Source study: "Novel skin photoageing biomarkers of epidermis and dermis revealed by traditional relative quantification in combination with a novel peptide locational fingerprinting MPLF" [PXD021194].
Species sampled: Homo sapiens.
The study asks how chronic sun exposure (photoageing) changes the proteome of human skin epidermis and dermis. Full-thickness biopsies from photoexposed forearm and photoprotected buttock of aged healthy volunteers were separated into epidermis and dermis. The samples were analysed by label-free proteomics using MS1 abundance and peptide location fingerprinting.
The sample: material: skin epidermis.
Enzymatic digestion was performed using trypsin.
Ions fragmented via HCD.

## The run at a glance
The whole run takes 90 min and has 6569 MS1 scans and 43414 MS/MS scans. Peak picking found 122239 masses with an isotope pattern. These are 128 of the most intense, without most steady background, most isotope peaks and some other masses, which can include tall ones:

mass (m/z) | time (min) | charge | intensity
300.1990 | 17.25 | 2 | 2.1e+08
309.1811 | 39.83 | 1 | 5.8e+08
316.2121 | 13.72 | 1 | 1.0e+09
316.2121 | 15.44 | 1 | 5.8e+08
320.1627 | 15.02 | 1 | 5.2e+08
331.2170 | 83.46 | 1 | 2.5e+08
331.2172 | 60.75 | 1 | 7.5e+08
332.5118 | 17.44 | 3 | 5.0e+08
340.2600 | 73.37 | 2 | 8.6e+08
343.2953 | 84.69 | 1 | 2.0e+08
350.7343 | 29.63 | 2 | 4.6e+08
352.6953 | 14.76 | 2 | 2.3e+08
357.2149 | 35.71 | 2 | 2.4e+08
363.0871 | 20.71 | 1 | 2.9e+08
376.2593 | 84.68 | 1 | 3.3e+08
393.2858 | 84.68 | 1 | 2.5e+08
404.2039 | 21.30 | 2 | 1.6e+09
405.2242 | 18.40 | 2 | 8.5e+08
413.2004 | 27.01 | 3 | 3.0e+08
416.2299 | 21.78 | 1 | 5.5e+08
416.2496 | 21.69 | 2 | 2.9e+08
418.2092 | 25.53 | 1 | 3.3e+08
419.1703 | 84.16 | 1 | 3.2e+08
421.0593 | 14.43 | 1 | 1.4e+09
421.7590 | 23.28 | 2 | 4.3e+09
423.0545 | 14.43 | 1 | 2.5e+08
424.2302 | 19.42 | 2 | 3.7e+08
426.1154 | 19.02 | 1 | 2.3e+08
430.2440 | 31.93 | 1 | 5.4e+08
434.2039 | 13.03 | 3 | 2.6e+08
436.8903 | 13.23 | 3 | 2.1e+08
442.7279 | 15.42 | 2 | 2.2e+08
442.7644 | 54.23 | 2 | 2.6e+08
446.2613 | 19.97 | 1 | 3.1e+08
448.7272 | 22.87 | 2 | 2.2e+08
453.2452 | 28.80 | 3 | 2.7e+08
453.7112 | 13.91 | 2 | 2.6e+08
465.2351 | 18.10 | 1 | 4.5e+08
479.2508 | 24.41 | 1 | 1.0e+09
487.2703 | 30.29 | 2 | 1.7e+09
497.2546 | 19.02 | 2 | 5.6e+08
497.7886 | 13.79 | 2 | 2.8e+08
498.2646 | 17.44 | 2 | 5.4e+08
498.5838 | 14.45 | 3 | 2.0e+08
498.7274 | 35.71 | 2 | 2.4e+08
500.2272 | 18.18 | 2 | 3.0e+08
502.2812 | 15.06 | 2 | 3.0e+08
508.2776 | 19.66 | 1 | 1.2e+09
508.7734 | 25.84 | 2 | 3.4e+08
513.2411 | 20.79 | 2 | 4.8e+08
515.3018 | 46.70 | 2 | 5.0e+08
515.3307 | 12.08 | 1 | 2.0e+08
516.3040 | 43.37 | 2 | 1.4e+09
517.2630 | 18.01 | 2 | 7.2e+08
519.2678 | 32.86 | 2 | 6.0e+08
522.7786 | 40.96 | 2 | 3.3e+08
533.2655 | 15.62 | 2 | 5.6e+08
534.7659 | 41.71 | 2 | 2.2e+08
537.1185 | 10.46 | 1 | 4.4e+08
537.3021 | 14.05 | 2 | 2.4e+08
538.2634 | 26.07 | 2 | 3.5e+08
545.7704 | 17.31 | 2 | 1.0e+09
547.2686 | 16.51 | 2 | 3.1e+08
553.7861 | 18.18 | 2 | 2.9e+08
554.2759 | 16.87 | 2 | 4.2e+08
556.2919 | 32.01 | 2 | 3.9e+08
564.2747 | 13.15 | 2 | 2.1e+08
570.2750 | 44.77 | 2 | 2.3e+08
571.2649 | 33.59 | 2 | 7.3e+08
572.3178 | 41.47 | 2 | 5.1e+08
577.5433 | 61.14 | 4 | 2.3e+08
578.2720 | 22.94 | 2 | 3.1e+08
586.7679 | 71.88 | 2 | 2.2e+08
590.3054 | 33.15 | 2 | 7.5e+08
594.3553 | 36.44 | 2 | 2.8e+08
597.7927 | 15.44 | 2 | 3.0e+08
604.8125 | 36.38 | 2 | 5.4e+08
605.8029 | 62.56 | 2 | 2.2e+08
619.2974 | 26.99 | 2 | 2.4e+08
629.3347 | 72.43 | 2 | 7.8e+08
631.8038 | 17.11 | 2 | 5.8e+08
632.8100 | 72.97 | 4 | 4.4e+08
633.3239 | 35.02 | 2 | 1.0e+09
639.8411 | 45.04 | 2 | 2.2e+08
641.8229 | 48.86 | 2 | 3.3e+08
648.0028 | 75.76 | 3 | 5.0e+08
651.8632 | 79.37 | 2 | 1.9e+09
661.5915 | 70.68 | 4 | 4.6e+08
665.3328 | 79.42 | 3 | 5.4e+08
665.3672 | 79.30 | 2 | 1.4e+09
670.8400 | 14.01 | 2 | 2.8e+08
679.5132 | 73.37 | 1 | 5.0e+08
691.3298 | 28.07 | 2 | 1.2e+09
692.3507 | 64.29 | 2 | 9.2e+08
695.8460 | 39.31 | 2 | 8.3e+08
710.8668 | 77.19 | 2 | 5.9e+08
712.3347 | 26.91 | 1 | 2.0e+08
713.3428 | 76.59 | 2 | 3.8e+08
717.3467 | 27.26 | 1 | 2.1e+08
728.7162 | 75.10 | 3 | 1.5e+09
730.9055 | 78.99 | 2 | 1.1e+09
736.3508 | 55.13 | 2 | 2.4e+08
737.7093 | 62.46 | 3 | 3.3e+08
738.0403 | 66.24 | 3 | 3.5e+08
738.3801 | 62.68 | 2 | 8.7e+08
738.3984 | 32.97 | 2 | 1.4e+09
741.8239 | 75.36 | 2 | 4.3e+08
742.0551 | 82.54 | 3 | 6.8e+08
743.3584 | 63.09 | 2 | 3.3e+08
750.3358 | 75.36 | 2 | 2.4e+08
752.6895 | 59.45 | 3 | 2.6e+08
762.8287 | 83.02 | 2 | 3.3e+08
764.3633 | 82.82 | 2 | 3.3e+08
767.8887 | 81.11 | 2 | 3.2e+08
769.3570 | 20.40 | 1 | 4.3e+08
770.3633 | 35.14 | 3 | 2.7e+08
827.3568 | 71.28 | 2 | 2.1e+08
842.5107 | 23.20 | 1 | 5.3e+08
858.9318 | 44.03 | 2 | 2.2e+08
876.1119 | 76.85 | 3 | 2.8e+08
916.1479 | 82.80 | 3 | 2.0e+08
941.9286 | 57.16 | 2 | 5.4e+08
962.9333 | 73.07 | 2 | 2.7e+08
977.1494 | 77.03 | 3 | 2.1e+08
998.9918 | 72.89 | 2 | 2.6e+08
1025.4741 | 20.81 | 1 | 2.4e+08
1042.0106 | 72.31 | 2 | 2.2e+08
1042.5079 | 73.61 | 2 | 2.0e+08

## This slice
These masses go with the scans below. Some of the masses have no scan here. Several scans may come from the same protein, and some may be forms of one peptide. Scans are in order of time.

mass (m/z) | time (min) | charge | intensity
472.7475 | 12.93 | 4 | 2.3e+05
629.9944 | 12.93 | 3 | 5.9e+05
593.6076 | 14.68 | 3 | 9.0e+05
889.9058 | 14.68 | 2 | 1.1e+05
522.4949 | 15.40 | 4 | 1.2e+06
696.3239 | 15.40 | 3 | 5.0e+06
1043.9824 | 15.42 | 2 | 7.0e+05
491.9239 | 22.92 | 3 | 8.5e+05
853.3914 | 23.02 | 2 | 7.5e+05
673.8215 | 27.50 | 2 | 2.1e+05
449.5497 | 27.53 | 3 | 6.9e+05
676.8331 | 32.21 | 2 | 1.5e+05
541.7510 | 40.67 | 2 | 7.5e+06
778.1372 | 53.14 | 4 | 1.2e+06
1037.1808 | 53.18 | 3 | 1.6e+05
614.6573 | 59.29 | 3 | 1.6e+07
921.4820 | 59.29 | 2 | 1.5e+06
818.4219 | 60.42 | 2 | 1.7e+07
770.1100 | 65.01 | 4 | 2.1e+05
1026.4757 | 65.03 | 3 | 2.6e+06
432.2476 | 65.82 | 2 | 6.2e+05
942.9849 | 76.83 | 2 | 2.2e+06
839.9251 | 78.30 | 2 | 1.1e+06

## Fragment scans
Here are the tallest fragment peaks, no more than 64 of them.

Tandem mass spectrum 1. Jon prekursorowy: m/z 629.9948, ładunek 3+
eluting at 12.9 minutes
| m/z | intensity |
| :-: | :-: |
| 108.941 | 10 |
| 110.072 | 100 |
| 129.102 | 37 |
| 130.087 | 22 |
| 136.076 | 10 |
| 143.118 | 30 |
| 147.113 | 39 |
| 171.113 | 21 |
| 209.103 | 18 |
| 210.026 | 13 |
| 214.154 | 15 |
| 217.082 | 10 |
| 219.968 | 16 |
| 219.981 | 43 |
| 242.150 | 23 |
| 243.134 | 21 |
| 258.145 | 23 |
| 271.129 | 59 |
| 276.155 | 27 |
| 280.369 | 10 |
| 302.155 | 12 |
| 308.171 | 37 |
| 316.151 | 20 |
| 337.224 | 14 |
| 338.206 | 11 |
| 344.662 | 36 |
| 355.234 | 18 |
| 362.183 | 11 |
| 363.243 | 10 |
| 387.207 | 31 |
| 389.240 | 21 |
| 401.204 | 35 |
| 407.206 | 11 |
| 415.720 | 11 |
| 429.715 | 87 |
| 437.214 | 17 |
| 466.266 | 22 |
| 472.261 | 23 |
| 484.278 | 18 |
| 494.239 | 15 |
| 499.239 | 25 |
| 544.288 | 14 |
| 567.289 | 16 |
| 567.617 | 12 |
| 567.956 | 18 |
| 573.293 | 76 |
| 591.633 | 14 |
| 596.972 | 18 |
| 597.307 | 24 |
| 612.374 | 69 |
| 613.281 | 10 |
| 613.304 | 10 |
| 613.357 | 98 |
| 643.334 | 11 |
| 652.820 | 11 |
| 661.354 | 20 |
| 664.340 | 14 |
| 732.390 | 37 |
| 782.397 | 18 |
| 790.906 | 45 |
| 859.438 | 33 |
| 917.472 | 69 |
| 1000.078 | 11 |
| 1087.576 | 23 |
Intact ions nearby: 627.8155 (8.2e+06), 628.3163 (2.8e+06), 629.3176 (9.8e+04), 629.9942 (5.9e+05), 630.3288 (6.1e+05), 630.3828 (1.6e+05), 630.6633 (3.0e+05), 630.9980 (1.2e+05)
Assignment: VAHEINHGIGQAGKEAEK - 99%
Peak identities:
110.072 imm H
129.102 y1-H2O
130.087 y1-NH3
143.118 a2
147.113 y1
171.113 b2
209.103 internal AH
243.134 internal EI
258.145 y2-H2O
276.155 y2
308.171 b3
401.204 b7^2
429.715 b8^2
437.214 b4
494.239 internal HEIN
544.288 y11^2
573.293 y16^3
596.972 y17^3
597.307 y17^3 isotope
643.334 y6-H2O
661.354 y6
664.340 b6
732.390 y7
782.397 y15-NH3^2
790.906 y15^2
859.438 y16^2
917.472 y9
1087.576 y11

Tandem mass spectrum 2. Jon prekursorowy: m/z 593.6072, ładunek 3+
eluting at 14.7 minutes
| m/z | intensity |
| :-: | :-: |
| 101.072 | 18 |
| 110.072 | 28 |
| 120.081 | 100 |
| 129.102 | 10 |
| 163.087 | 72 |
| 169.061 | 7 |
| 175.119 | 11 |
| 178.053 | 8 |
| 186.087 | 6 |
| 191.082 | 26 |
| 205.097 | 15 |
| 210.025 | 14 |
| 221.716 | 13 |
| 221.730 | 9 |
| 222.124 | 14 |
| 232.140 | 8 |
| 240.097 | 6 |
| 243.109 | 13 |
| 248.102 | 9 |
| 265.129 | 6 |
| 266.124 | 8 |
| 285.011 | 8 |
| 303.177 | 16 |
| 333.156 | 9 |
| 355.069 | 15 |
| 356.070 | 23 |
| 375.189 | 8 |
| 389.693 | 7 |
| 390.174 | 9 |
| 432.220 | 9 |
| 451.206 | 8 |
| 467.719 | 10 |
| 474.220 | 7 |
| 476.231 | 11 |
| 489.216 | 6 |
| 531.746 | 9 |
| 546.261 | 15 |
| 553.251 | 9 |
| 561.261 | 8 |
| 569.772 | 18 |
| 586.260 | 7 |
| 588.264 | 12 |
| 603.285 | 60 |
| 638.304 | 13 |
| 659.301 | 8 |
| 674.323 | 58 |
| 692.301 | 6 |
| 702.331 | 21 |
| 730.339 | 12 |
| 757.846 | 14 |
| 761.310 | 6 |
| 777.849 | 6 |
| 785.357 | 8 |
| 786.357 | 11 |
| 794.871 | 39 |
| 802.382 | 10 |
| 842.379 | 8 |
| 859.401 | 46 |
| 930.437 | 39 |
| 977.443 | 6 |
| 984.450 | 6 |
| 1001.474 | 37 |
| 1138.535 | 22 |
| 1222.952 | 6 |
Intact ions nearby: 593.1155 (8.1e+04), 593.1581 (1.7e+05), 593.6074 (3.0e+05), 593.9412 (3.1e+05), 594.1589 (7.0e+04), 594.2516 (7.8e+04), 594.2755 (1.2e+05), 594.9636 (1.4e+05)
Assignment: (carb)-FGQGAHHAAGQAGNEAGR - 85%
Peak identities:
101.072 imm Q
110.072 imm H
120.081 imm F
163.087 a1
175.119 y1
186.087 internal GQ
191.082 b1
232.140 y2
243.109 internal GQG
248.102 b2
266.124 internal GAH
303.177 y3
432.220 y4
489.216 b10^2
546.261 y5
553.251 b11^2
561.261 y12-NH3^2
569.772 y12^2
586.260 y6-NH3
603.285 y6
638.304 y13^2
674.323 y7
702.331 y15^2
757.846 y16-NH3^2
761.310 b7-NH3
785.357 y8-NH3
786.357 y17-NH3^2
794.871 y17^2
802.382 y8
842.379 y9-NH3
859.401 y9
930.437 y10
977.443 b10
984.450 y11-NH3
1001.474 y11
1138.535 y12

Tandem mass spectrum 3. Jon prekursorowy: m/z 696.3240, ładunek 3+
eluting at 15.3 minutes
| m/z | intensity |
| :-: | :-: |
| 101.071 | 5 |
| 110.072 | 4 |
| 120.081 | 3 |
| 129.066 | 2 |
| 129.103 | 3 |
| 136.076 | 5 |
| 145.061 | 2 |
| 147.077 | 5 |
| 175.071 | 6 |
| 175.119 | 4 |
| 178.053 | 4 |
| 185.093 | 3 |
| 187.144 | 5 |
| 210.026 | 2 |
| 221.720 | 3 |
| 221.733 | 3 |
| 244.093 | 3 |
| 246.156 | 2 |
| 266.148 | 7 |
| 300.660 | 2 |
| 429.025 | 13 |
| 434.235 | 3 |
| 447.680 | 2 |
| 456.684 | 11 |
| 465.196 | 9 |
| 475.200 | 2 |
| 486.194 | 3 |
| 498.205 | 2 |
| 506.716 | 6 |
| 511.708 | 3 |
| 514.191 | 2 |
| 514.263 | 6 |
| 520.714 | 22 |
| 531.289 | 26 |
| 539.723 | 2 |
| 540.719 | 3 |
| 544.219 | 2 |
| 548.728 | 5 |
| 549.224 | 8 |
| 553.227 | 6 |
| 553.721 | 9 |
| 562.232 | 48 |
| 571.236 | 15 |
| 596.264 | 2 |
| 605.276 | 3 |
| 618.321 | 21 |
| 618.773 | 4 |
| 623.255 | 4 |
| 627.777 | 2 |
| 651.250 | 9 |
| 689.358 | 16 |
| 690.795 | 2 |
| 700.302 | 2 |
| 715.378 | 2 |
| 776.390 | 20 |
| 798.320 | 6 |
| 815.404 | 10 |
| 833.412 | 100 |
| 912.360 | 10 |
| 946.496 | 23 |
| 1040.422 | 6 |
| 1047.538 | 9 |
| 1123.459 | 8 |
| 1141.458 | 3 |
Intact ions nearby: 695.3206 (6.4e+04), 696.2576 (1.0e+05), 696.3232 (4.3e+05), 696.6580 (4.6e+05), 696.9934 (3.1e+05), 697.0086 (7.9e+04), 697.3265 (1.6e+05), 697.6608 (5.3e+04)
Assignment: SSSDHHFNQTIGSASPSTAR - 99%
Peak identities:
101.071 imm Q
110.072 imm H
120.081 imm F
145.061 internal GS
147.077 a2
175.071 b2
175.119 y1
185.093 internal SP
244.093 b3-H2O
246.156 y2
266.148 y5^2
300.660 y6-H2O^2
434.235 y4
447.680 b8-H2O^2
456.684 b8^2
486.194 a5
511.708 b9-H2O^2
514.191 b5
514.263 y5-NH3
520.714 b9^2
531.289 y5
562.232 b10-H2O^2
571.236 b10^2
618.321 y6
618.773 b11-H2O^2
623.255 a6
627.777 b11^2
651.250 b6
689.358 y7
690.795 b13-H2O^2
776.390 y8
798.320 b7
815.404 y9-H2O
833.412 y9
912.360 b8
946.496 y10
1040.422 b9
1047.538 y11
1123.459 b10-H2O
1141.458 b10

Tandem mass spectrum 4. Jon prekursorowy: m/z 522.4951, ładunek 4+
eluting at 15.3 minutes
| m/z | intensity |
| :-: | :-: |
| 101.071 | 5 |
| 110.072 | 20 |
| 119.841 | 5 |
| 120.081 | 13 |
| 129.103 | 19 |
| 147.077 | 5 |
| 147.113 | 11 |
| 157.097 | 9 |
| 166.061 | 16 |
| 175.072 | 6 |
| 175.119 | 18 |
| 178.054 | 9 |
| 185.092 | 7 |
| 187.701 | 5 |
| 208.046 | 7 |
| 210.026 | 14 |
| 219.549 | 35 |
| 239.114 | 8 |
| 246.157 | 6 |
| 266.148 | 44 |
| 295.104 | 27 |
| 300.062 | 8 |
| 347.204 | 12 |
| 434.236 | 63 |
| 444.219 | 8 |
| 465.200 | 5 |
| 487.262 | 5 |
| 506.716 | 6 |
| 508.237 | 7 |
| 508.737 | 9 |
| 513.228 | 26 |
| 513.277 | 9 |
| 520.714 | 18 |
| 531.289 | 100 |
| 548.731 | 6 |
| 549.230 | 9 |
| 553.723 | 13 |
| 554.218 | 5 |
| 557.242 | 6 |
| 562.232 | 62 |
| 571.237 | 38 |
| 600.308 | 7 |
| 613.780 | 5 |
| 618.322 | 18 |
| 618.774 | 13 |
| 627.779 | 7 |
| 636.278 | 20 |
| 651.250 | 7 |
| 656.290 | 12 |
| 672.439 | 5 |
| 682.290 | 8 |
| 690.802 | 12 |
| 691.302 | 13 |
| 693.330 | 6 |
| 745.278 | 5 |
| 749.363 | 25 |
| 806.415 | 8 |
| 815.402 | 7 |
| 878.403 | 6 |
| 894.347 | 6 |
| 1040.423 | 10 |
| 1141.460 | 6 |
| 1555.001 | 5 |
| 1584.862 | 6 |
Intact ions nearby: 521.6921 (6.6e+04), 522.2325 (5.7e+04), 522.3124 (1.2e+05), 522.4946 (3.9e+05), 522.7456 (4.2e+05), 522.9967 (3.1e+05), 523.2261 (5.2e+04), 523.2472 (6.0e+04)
The same neutral mass as scan 3, at another charge and at about the same time. Recurring here: scan 3's b10^2, b11^2, y1, y2, y4, y5, y5^2 and y6.
Assignment: SSSDHHFNQTIGSASPSTAR - 99%
Peak identities:
101.071 imm Q
110.072 imm H
120.081 imm F
147.077 a2
157.097 internal SP-CO
175.072 b2
175.119 y1
185.092 internal SP
246.157 y2
266.148 y5^2
347.204 y3
434.236 y4
513.277 y5-H2O
520.714 b9^2
531.289 y5
562.232 b10-H2O^2
571.237 b10^2
600.308 y6-H2O
618.322 y6
618.774 b11-H2O^2
627.779 b11^2
651.250 b6
656.290 b12^2
690.802 b13-H2O^2
691.302 b13-H2O^2 isotope
815.402 y9-H2O
894.347 b8-H2O
1040.423 b9
1141.460 b10

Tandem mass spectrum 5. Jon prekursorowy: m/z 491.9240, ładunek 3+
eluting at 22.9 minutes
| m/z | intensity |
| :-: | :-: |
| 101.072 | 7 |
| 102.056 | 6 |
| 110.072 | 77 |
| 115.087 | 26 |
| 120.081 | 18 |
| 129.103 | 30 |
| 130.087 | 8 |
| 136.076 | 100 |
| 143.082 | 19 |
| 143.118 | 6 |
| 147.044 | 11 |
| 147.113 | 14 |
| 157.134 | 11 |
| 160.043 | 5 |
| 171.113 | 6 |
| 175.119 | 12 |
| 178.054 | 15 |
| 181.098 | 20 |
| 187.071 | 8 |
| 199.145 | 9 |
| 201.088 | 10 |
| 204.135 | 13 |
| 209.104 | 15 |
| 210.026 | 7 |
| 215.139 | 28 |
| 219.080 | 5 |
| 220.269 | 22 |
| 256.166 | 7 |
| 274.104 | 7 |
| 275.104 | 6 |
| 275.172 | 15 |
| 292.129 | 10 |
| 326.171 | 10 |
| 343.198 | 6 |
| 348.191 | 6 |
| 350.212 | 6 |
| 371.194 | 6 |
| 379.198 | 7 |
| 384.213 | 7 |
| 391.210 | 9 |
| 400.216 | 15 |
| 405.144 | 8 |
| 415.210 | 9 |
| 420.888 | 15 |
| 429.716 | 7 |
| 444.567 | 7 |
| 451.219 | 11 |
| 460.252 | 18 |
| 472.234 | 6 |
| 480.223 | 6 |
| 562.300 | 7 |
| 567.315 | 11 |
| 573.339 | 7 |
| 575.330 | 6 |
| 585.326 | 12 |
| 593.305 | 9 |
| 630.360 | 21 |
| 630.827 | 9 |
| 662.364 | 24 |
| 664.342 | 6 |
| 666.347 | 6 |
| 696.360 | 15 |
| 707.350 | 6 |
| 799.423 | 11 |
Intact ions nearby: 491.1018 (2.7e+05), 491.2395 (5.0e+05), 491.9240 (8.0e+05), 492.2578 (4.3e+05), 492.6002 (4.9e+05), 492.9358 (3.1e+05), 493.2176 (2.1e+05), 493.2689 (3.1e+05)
Assignment: (carb)-VAHEINHGIGQAGK - 85%
Peak identities:
101.072 imm Q
102.056 imm E
110.072 imm H
115.087 a1
129.103 y1-H2O
130.087 y1-NH3
143.082 b1
147.113 y1
204.135 y2
275.172 y3
384.213 y8^2
420.888 y12^3
444.567 y13^3
451.219 b8^2
460.252 y5
480.223 b4
562.300 y11^2
573.339 y6
593.305 b5
630.360 y7
630.827 y12^2
666.347 y13^2
707.350 b6

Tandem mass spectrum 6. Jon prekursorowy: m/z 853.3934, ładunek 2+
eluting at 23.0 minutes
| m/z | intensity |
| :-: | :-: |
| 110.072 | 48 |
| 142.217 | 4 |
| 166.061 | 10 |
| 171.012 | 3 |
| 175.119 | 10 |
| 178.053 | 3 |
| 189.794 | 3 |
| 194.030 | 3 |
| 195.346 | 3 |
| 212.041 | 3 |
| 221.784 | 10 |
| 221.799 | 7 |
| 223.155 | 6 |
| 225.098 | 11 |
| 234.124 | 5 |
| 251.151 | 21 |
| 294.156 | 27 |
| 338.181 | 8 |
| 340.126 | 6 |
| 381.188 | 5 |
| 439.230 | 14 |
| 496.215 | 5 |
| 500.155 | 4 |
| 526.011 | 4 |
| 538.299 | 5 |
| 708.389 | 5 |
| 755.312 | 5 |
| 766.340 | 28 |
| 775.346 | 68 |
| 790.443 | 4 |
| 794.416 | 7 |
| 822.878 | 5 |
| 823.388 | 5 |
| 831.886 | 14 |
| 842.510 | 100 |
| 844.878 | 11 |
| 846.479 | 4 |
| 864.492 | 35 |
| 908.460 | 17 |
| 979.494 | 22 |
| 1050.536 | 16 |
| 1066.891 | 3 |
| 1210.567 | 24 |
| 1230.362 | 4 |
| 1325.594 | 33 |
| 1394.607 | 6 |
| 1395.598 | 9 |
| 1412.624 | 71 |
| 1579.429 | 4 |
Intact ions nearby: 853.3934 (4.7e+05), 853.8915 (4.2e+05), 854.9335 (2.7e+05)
Assignment: (carb)-IHSDC(cam)AANQQVTYR - 85%
Peak identities:
110.072 imm H
175.119 y1
225.098 internal HS
294.156 b2
338.181 y2
340.126 internal HSD
381.188 b3
439.230 y3
496.215 b4
500.155 internal HSDC(cam)
538.299 y4
766.340 b13^2
775.346 y13^2
794.416 y6
844.878 parent-NH3^2
908.460 y7
979.494 y8
1050.536 y9
1210.567 y10
1325.594 y11
1394.607 y12-H2O
1395.598 y12-NH3
1412.624 y12

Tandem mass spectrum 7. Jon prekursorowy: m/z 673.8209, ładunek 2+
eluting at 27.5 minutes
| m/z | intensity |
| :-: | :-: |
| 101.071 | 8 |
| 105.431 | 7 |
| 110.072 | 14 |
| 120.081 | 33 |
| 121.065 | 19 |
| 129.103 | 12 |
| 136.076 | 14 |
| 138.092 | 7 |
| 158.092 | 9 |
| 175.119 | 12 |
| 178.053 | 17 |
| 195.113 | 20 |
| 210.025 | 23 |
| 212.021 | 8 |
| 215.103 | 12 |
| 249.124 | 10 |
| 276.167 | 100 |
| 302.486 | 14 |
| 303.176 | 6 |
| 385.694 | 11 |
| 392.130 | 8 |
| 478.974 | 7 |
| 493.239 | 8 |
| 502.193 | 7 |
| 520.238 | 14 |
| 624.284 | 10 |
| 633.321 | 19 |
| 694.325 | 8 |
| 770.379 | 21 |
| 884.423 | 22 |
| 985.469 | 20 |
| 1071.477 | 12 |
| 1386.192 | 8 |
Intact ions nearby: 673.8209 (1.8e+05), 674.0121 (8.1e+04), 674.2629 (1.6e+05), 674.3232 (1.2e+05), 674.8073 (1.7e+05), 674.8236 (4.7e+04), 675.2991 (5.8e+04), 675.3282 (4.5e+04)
Assignment: VDFTNHLEDTR - 99%
Peak identities:
110.072 imm H
120.081 imm F
158.092 y1-NH3
175.119 y1
215.103 b2
249.124 internal FT
276.167 y2
385.694 y6^2
493.239 y8^2
520.238 y4
624.284 y10^2
633.321 y5
770.379 y6
884.423 y7
985.469 y8
1071.477 b9

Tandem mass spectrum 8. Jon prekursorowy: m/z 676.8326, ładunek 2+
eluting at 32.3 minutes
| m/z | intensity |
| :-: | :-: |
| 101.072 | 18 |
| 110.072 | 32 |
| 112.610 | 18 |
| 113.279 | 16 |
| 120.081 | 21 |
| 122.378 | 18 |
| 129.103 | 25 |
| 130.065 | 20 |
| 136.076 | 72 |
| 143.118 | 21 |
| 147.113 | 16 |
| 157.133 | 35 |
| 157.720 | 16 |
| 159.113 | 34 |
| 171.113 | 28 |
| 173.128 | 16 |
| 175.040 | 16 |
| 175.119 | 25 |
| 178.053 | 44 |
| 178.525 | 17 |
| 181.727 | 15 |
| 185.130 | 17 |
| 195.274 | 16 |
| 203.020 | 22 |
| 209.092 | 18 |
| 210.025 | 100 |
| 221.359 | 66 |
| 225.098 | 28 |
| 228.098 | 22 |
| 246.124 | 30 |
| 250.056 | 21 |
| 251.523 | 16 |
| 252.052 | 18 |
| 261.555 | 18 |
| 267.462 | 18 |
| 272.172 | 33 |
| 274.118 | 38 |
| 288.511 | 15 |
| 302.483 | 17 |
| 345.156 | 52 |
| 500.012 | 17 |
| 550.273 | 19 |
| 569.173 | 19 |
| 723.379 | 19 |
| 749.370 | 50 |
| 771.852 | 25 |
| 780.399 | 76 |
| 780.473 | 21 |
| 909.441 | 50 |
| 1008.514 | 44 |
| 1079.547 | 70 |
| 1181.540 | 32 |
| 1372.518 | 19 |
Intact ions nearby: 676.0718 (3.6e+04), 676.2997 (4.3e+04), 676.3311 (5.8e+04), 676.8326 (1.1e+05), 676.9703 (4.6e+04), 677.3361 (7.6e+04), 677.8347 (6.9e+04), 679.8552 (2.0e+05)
Assignment: SWAVEGPQPEPR - 99%
Peak identities:
101.072 imm Q
175.119 y1
246.124 a2
272.172 y2
274.118 b2
345.156 b3
723.379 y6
780.399 y7
909.441 y8
1008.514 y9
1079.547 y10

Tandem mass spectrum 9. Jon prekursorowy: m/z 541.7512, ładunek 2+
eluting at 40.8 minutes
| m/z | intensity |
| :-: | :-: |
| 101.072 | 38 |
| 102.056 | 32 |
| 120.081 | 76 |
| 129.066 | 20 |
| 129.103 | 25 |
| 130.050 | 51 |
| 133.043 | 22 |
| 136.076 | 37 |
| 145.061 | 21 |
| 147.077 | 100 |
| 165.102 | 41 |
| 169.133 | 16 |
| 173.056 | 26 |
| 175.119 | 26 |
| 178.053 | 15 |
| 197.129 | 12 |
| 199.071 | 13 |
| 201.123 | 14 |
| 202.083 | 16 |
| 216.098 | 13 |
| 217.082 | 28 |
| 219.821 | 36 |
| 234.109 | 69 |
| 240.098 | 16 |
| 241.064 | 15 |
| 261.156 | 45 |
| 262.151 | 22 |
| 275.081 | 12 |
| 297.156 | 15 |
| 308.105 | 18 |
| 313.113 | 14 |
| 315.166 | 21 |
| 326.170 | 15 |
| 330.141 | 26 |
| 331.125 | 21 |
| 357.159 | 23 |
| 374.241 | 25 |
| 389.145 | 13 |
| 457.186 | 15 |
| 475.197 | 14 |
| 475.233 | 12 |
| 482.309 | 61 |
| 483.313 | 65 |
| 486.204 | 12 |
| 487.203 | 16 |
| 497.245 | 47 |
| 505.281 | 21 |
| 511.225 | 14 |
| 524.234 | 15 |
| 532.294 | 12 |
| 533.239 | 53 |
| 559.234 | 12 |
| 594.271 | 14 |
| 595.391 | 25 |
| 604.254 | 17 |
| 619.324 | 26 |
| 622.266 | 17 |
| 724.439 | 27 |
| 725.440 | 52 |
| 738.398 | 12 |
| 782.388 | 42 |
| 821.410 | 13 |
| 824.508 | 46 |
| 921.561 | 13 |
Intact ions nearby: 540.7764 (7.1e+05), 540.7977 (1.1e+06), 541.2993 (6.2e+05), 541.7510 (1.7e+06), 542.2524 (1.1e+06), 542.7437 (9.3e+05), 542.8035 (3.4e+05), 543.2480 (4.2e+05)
Assignment: (carb)-EQYNMLGGK - 70%
Peak identities:
101.072 imm Q
102.056 imm E
129.103 y1-H2O
136.076 imm Y
145.061 a1
173.056 b1
261.156 y3
374.241 y4
505.281 y5
533.239 parent-NH3^2
619.324 y6
782.388 y7

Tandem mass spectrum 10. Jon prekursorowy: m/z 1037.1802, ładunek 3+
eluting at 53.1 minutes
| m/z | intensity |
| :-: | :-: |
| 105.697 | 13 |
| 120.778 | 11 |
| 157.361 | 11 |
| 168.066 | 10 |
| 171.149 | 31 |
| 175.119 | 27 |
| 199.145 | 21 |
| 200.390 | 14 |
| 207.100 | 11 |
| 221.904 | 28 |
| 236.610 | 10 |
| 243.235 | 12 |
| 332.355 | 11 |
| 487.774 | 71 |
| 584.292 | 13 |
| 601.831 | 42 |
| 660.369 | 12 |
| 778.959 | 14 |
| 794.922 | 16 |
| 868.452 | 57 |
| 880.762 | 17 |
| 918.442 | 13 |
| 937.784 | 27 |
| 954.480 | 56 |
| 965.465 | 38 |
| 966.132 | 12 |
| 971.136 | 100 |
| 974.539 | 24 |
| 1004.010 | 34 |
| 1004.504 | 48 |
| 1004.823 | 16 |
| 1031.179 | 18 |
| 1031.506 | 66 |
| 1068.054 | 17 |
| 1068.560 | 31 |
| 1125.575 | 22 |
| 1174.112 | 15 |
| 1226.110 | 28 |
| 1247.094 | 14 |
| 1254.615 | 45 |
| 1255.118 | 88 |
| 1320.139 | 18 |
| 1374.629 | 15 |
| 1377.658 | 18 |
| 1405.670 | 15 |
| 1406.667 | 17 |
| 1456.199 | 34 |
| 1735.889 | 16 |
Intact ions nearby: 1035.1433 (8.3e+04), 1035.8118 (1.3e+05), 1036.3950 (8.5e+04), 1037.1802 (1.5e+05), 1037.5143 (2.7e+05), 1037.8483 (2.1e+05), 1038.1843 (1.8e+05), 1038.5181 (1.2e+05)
Assignment: VVTGNMGSNDKVGDFVATDLDTGRPSTTVR - 99%
Peak identities:
171.149 a2
175.119 y1
199.145 b2
487.774 y9^2
584.292 b6-H2O
601.831 y11^2
660.369 y6
794.922 y15^2
868.452 y16^2
954.480 y18^2
971.136 y28^3
974.539 y9
1004.010 y19^2
1004.504 y19^2 isotope
1031.179 parent-H2O^3
1031.506 parent-NH3^3
1068.054 y20^2
1068.560 y20^2 isotope
1125.575 y21^2
1226.110 y23^2
1254.615 y24^2
1255.118 y24^2 isotope
1320.139 y25^2
1374.629 b14
1405.670 y27^2
1456.199 y28^2
1735.889 y16

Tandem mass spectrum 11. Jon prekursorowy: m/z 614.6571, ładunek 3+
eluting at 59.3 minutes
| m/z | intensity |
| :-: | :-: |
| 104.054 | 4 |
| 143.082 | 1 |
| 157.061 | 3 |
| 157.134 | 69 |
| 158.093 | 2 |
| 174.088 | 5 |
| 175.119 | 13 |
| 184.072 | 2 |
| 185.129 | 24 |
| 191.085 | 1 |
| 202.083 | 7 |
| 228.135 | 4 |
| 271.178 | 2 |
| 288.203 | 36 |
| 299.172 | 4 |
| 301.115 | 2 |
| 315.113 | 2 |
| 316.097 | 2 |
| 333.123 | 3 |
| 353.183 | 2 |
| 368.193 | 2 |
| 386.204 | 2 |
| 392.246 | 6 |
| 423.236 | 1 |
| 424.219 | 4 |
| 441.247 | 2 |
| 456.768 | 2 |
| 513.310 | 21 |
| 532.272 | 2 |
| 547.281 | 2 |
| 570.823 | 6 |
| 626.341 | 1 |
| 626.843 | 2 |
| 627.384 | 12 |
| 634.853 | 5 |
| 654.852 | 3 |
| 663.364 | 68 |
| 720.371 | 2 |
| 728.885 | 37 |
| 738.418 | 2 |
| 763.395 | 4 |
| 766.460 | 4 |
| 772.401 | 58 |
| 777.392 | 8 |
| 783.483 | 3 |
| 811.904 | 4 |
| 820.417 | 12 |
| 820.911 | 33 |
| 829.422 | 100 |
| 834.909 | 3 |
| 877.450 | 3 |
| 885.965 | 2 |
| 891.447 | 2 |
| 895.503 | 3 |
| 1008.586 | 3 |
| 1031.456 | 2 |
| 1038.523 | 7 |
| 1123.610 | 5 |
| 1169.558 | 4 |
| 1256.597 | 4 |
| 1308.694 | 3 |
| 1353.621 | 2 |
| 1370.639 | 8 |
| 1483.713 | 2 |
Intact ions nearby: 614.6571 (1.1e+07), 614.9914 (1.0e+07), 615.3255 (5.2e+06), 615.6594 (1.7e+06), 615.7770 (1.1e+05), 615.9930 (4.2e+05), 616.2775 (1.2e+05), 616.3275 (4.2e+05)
Assignment: ALNSMGQDLERPLELR - 99%
Peak identities:
104.054 imm M
157.134 a2
158.093 y1-NH3
174.088 internal NS-CO
175.119 y1
184.072 internal NS-H2O
185.129 b2
202.083 internal NS
228.135 internal LN
271.178 a3
288.203 y2
299.172 b3
301.115 internal GQD
315.113 internal NSM-H2O
333.123 internal NSM
368.193 b4-H2O
386.204 b4
392.246 y6^2
456.768 y7^2
513.310 y8^2
570.823 y9^2
626.341 y10-NH3^2
626.843 y10-NH3^2 isotope
627.384 y5
634.853 y10^2
654.852 y11-NH3^2
663.364 y11^2
720.371 y12-NH3^2
728.885 y12^2
763.395 y13-H2O^2
766.460 y6-NH3
772.401 y13^2
783.483 y6
820.417 y14-H2O^2
820.911 y14-NH3^2
829.422 y14^2
877.450 y15-NH3^2
885.965 y15^2
895.503 y7-NH3
1008.586 y8-NH3
1123.610 y9-NH3
1308.694 y11-NH3

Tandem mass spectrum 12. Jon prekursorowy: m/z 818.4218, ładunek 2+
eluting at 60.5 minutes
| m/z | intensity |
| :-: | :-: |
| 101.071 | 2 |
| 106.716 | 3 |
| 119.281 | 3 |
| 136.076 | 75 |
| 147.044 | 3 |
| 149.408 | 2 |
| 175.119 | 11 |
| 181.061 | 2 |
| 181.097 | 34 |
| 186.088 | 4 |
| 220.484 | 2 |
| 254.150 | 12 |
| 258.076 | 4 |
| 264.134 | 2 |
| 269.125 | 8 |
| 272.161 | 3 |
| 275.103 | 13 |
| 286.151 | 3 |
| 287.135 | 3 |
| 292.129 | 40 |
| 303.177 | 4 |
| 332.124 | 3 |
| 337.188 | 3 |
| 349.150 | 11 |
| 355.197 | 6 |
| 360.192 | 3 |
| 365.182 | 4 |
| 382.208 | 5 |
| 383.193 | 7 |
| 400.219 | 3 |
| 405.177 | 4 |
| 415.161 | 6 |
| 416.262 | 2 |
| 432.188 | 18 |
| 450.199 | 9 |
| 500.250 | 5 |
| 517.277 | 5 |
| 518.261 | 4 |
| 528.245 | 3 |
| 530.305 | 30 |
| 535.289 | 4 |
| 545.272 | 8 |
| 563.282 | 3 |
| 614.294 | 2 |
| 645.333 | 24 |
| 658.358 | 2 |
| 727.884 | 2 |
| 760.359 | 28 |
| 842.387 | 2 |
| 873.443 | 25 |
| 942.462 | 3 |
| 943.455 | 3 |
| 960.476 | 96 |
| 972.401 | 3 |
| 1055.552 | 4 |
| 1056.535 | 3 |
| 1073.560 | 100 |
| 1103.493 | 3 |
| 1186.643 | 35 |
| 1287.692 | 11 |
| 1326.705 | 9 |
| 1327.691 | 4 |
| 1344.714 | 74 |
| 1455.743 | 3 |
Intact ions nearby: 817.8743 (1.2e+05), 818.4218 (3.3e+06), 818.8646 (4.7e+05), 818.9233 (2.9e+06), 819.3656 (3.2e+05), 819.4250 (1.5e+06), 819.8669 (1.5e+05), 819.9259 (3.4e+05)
Assignment: YQGTILSIDDNLQR - 99%
Peak identities:
101.071 imm Q
136.076 imm Y
175.119 y1
186.088 internal QG
254.150 internal GTI-H2O
264.134 a2
269.125 internal QGT-H2O
272.161 internal GTI
275.103 b2-NH3
286.151 y2-NH3
287.135 internal QGT
292.129 b2
303.177 y2
332.124 b3-NH3
349.150 b3
400.219 internal QGTI
416.262 y3
432.188 b4-H2O
450.199 b4
530.305 y4
535.289 a5
545.272 b5-H2O
563.282 b5
645.333 y5
658.358 b6-H2O
727.884 y13-H2O^2
760.359 y6
873.443 y7
942.462 y8-H2O
943.455 y8-NH3
960.476 y8
1055.552 y9-H2O
1056.535 y9-NH3
1073.560 y9
1186.643 y10
1287.692 y11
1326.705 y12-H2O
1327.691 y12-NH3
1344.714 y12
1455.743 y13-NH3

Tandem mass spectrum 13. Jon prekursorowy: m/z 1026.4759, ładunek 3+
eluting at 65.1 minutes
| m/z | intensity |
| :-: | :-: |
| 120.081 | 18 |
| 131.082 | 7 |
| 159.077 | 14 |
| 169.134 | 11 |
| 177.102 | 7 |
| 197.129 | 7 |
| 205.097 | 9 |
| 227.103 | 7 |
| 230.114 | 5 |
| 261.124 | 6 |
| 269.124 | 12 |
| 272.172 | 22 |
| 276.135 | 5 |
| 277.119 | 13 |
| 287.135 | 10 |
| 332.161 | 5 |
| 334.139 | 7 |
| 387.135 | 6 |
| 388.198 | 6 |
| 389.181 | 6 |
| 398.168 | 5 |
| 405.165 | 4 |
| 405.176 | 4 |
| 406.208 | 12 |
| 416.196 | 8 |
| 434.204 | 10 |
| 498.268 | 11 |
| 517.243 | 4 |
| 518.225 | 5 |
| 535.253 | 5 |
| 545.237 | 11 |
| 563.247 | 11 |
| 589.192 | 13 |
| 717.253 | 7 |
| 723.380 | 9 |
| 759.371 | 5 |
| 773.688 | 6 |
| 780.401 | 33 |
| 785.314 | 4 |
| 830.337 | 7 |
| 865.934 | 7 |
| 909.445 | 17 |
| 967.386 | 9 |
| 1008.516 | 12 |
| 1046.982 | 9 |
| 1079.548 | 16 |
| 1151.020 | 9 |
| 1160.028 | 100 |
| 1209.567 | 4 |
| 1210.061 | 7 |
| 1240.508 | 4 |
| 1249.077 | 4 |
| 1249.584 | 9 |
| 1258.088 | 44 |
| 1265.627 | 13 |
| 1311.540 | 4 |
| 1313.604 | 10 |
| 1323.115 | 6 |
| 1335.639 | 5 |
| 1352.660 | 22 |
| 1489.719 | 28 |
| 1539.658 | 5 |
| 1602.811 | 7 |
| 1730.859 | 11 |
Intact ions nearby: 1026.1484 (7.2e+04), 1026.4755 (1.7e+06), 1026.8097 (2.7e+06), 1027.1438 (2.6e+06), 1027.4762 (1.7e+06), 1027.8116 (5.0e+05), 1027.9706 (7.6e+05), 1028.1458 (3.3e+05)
Against scan 8, this peptide measures about 1724.76 Da heavier. The peaks in common include scan 8's y2, y6, y7, y8, y9 and y10.
Assignment: SAAGFEPVPEC(cam)SDGAIHSWAVEGPQPEPR - 99%
Peak identities:
120.081 imm F
131.082 a2
159.077 b2
169.134 internal PV-CO
177.102 internal GF-CO
197.129 internal PV
205.097 internal GF
227.103 internal EP
230.114 b3
269.124 b4-H2O
272.172 y2
276.135 internal AGF
277.119 internal FE
287.135 b4
334.139 internal GFE
387.135 internal PEC(cam)
405.176 internal AGFE
406.208 a5
416.196 b5-H2O
434.204 b5
498.268 y4
535.253 a6
545.237 b6-H2O
563.247 b6
589.192 internal PEC(cam)SD
723.380 y6
759.371 b8
780.401 y7
865.934 y16^2
909.445 y8
1008.516 y9
1046.982 y19^2
1079.548 y10
1151.020 y21-H2O^2
1160.028 y21^2
1209.567 y22^2
1210.061 y22^2 isotope
1249.077 y23-H2O^2
1249.584 y23-NH3^2
1258.088 y23^2
1265.627 y11
1313.604 y24-H2O^2
1335.639 y12-NH3
1352.660 y12
1489.719 y13
1602.811 y14
1730.859 y16

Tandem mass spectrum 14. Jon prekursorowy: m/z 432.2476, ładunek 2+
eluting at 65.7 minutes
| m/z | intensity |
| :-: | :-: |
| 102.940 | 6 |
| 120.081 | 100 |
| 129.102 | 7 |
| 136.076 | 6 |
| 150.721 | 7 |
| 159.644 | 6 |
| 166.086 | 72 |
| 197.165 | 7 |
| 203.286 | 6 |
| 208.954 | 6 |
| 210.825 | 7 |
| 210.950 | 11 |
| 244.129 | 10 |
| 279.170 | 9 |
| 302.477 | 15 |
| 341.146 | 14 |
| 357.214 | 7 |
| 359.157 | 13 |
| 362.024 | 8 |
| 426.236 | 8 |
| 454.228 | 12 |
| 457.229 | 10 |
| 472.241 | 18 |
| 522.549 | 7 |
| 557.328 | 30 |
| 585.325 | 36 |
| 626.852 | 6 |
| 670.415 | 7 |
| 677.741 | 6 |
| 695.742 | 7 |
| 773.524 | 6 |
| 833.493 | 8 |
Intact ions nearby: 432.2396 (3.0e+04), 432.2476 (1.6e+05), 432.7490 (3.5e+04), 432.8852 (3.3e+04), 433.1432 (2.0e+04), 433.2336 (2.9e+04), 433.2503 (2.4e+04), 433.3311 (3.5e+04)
Assignment: KDDIILF - 98%
Peak identities:
120.081 imm F
166.086 y1
244.129 b2
279.170 y2
341.146 b3-H2O
359.157 b3
454.228 b4-H2O
457.229 internal DDII
472.241 b4
557.328 a5
585.325 b5

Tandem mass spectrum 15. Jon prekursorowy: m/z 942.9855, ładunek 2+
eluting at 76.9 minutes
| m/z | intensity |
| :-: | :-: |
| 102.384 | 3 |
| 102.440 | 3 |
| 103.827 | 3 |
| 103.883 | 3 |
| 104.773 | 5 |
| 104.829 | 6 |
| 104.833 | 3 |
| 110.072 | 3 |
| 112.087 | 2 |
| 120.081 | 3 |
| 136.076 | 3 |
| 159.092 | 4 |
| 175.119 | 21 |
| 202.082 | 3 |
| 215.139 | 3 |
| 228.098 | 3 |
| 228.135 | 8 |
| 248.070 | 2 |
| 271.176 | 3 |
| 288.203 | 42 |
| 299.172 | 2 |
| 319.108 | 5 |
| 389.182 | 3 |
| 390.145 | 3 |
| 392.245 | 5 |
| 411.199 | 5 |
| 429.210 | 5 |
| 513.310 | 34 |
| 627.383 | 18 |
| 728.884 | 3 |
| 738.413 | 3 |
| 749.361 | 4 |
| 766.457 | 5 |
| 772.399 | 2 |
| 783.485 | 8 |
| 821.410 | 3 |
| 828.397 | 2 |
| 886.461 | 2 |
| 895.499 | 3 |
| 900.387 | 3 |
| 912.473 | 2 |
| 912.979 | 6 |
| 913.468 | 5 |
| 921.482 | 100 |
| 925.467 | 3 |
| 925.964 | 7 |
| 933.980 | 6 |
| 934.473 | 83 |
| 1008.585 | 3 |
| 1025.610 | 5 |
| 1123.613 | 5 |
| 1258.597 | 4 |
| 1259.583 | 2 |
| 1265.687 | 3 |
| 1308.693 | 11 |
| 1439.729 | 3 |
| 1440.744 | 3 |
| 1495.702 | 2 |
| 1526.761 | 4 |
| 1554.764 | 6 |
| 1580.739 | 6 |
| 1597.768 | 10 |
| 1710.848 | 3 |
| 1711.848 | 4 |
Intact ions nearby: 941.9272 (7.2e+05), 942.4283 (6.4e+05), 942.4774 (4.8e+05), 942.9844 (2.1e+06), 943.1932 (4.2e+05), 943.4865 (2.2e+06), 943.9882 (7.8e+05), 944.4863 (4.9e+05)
Against scan 11, this peptide measures about 43.01 Da heavier. The peaks in common include scan 11's y1, y2, y5, y6, y8^2, y12^2 and y13^2. Shifted by that mass: that scan's b2 to 228.135, b4 to 429.210.
Assignment: (carb)-ALNSMGQDLERPLELR - 90%
Peak identities:
112.087 imm R-NH3
175.119 y1
202.082 internal NS
228.135 b2
271.176 y2-NH3
288.203 y2
390.145 internal NSMG
411.199 b4-H2O
429.210 b4
513.310 y8^2
627.383 y5
728.884 y12^2
766.457 y6-NH3
772.399 y13^2
783.485 y6
895.499 y7-NH3
933.980 parent-H2O^2
934.473 parent-NH3^2
1008.585 y8-NH3
1025.610 y8
1123.613 y9-NH3
1258.597 b11
1308.693 y11-NH3
1439.729 y12-NH3
1440.744 y12-NH3 isotope
1526.761 y13-NH3
1580.739 b14-NH3
1597.768 b14
1710.848 b15
1711.848 b15 isotope

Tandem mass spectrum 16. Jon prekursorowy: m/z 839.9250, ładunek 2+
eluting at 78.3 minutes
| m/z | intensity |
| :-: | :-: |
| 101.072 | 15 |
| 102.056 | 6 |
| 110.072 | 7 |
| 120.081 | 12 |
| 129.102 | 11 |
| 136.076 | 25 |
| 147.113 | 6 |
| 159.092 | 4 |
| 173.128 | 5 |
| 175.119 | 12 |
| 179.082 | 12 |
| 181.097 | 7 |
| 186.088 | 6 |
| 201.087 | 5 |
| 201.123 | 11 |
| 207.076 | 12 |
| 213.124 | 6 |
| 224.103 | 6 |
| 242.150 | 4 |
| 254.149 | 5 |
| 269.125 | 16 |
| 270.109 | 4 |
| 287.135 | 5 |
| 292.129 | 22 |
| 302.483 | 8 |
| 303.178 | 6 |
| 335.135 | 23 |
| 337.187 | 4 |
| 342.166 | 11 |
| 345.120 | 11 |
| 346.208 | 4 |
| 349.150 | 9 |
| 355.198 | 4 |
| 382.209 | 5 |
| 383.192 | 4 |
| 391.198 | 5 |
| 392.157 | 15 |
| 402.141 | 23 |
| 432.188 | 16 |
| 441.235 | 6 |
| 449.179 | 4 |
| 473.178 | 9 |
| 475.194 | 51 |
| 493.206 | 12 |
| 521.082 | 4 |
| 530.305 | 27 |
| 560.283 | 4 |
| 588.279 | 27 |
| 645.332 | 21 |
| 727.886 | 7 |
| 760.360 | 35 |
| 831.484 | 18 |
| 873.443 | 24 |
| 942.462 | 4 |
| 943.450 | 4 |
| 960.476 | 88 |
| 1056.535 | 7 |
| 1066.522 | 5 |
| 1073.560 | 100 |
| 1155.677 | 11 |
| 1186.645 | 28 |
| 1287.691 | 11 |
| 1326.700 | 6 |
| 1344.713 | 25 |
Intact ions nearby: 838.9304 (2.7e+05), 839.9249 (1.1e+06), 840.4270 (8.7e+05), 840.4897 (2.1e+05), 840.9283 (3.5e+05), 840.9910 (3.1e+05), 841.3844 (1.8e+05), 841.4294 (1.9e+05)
Against scan 12, the neutral mass is about 43.01 Da heavier. The peaks in common include that scan's y5, y6, y7, y8, y9, y10, y11 and y12. Moved by the same mass: that scan's b2 to 335.135, b3 to 392.157, b4 to 493.206.
Assignment: (carb)-YQGTILSIDDNLQR - 90%
Peak identities:
101.072 imm Q
136.076 imm Y
173.128 internal LS-CO
175.119 y1
179.082 a1
186.088 internal QG
201.123 internal LS
207.076 b1
242.150 internal LQ
269.125 internal QGT-H2O
287.135 internal QGT
303.178 y2
335.135 b2
392.157 b3
475.194 b4-H2O
493.206 b4
530.305 y4
588.279 b5-H2O
645.332 y5
727.886 y13-H2O^2
760.360 y6
873.443 y7
942.462 y8-H2O
943.450 y8-NH3
960.476 y8
1056.535 y9-NH3
1073.560 y9
1186.645 y10
1287.691 y11
1326.700 y12-H2O
1344.713 y12

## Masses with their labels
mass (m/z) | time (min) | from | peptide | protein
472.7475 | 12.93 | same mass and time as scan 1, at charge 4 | VAHEINHGIGQAGKEAEK | SBSN
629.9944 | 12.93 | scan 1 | VAHEINHGIGQAGKEAEK | SBSN
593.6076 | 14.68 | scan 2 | (carb)-FGQGAHHAAGQAGNEAGR | SBSN
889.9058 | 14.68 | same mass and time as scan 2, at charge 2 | (carb)-FGQGAHHAAGQAGNEAGR | SBSN
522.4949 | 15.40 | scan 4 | SSSDHHFNQTIGSASPSTAR | DSG1
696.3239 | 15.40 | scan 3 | SSSDHHFNQTIGSASPSTAR | DSG1
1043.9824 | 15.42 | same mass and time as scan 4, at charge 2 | SSSDHHFNQTIGSASPSTAR | DSG1
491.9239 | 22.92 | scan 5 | (carb)-VAHEINHGIGQAGK | SBSN
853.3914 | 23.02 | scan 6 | (carb)-IHSDC(cam)AANQQVTYR | DSG1
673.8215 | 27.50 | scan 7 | VDFTNHLEDTR | SERPINB7
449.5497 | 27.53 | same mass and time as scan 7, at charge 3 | VDFTNHLEDTR | SERPINB7
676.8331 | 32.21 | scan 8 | SWAVEGPQPEPR | DSG1
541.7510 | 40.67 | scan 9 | (carb)-EQYNMLGGK (uncertain) | DSG1, if the peptide is right
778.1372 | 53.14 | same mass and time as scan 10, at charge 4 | VVTGNMGSNDKVGDFVATDLDTGRPSTTVR | DSG1
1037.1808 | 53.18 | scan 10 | VVTGNMGSNDKVGDFVATDLDTGRPSTTVR | DSG1
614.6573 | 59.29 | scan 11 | ALNSMGQDLERPLELR | DSG1
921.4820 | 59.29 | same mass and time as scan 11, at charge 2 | ALNSMGQDLERPLELR | DSG1
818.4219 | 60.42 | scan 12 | YQGTILSIDDNLQR | DSG1
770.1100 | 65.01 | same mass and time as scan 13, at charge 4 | SAAGFEPVPEC(cam)SDGAIHSWAVEGPQPEPR | DSG1
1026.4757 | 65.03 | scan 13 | SAAGFEPVPEC(cam)SDGAIHSWAVEGPQPEPR | DSG1
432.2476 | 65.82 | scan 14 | KDDIILF | SERPINB7
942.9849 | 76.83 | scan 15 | (carb)-ALNSMGQDLERPLELR | DSG1
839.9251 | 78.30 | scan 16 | (carb)-YQGTILSIDDNLQR | DSG1

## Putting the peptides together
- Scans 1, 2 and 5: 3 peptides of Suprabasin (SBSN, Q6UWP8). These scans cover residues 97-114 and 242-259 of its 590 residues.
- Scans 3, 4, 6, 8, 10, 11, 12, 13, 15 and 16: 7 peptides of Desmoglein-1 (DSG1, Q02413). These scans cover residues 73-86, 129-144, 393-422, 460-473, 579-607 and 1017-1036 of its 1049 residues. Scan 9 may belong here too.
- Scans 7 and 14: 2 peptides of Serpin B7 (SERPINB7, O75635). These scans cover residues 129-139 and 367-373 of its 380 residues.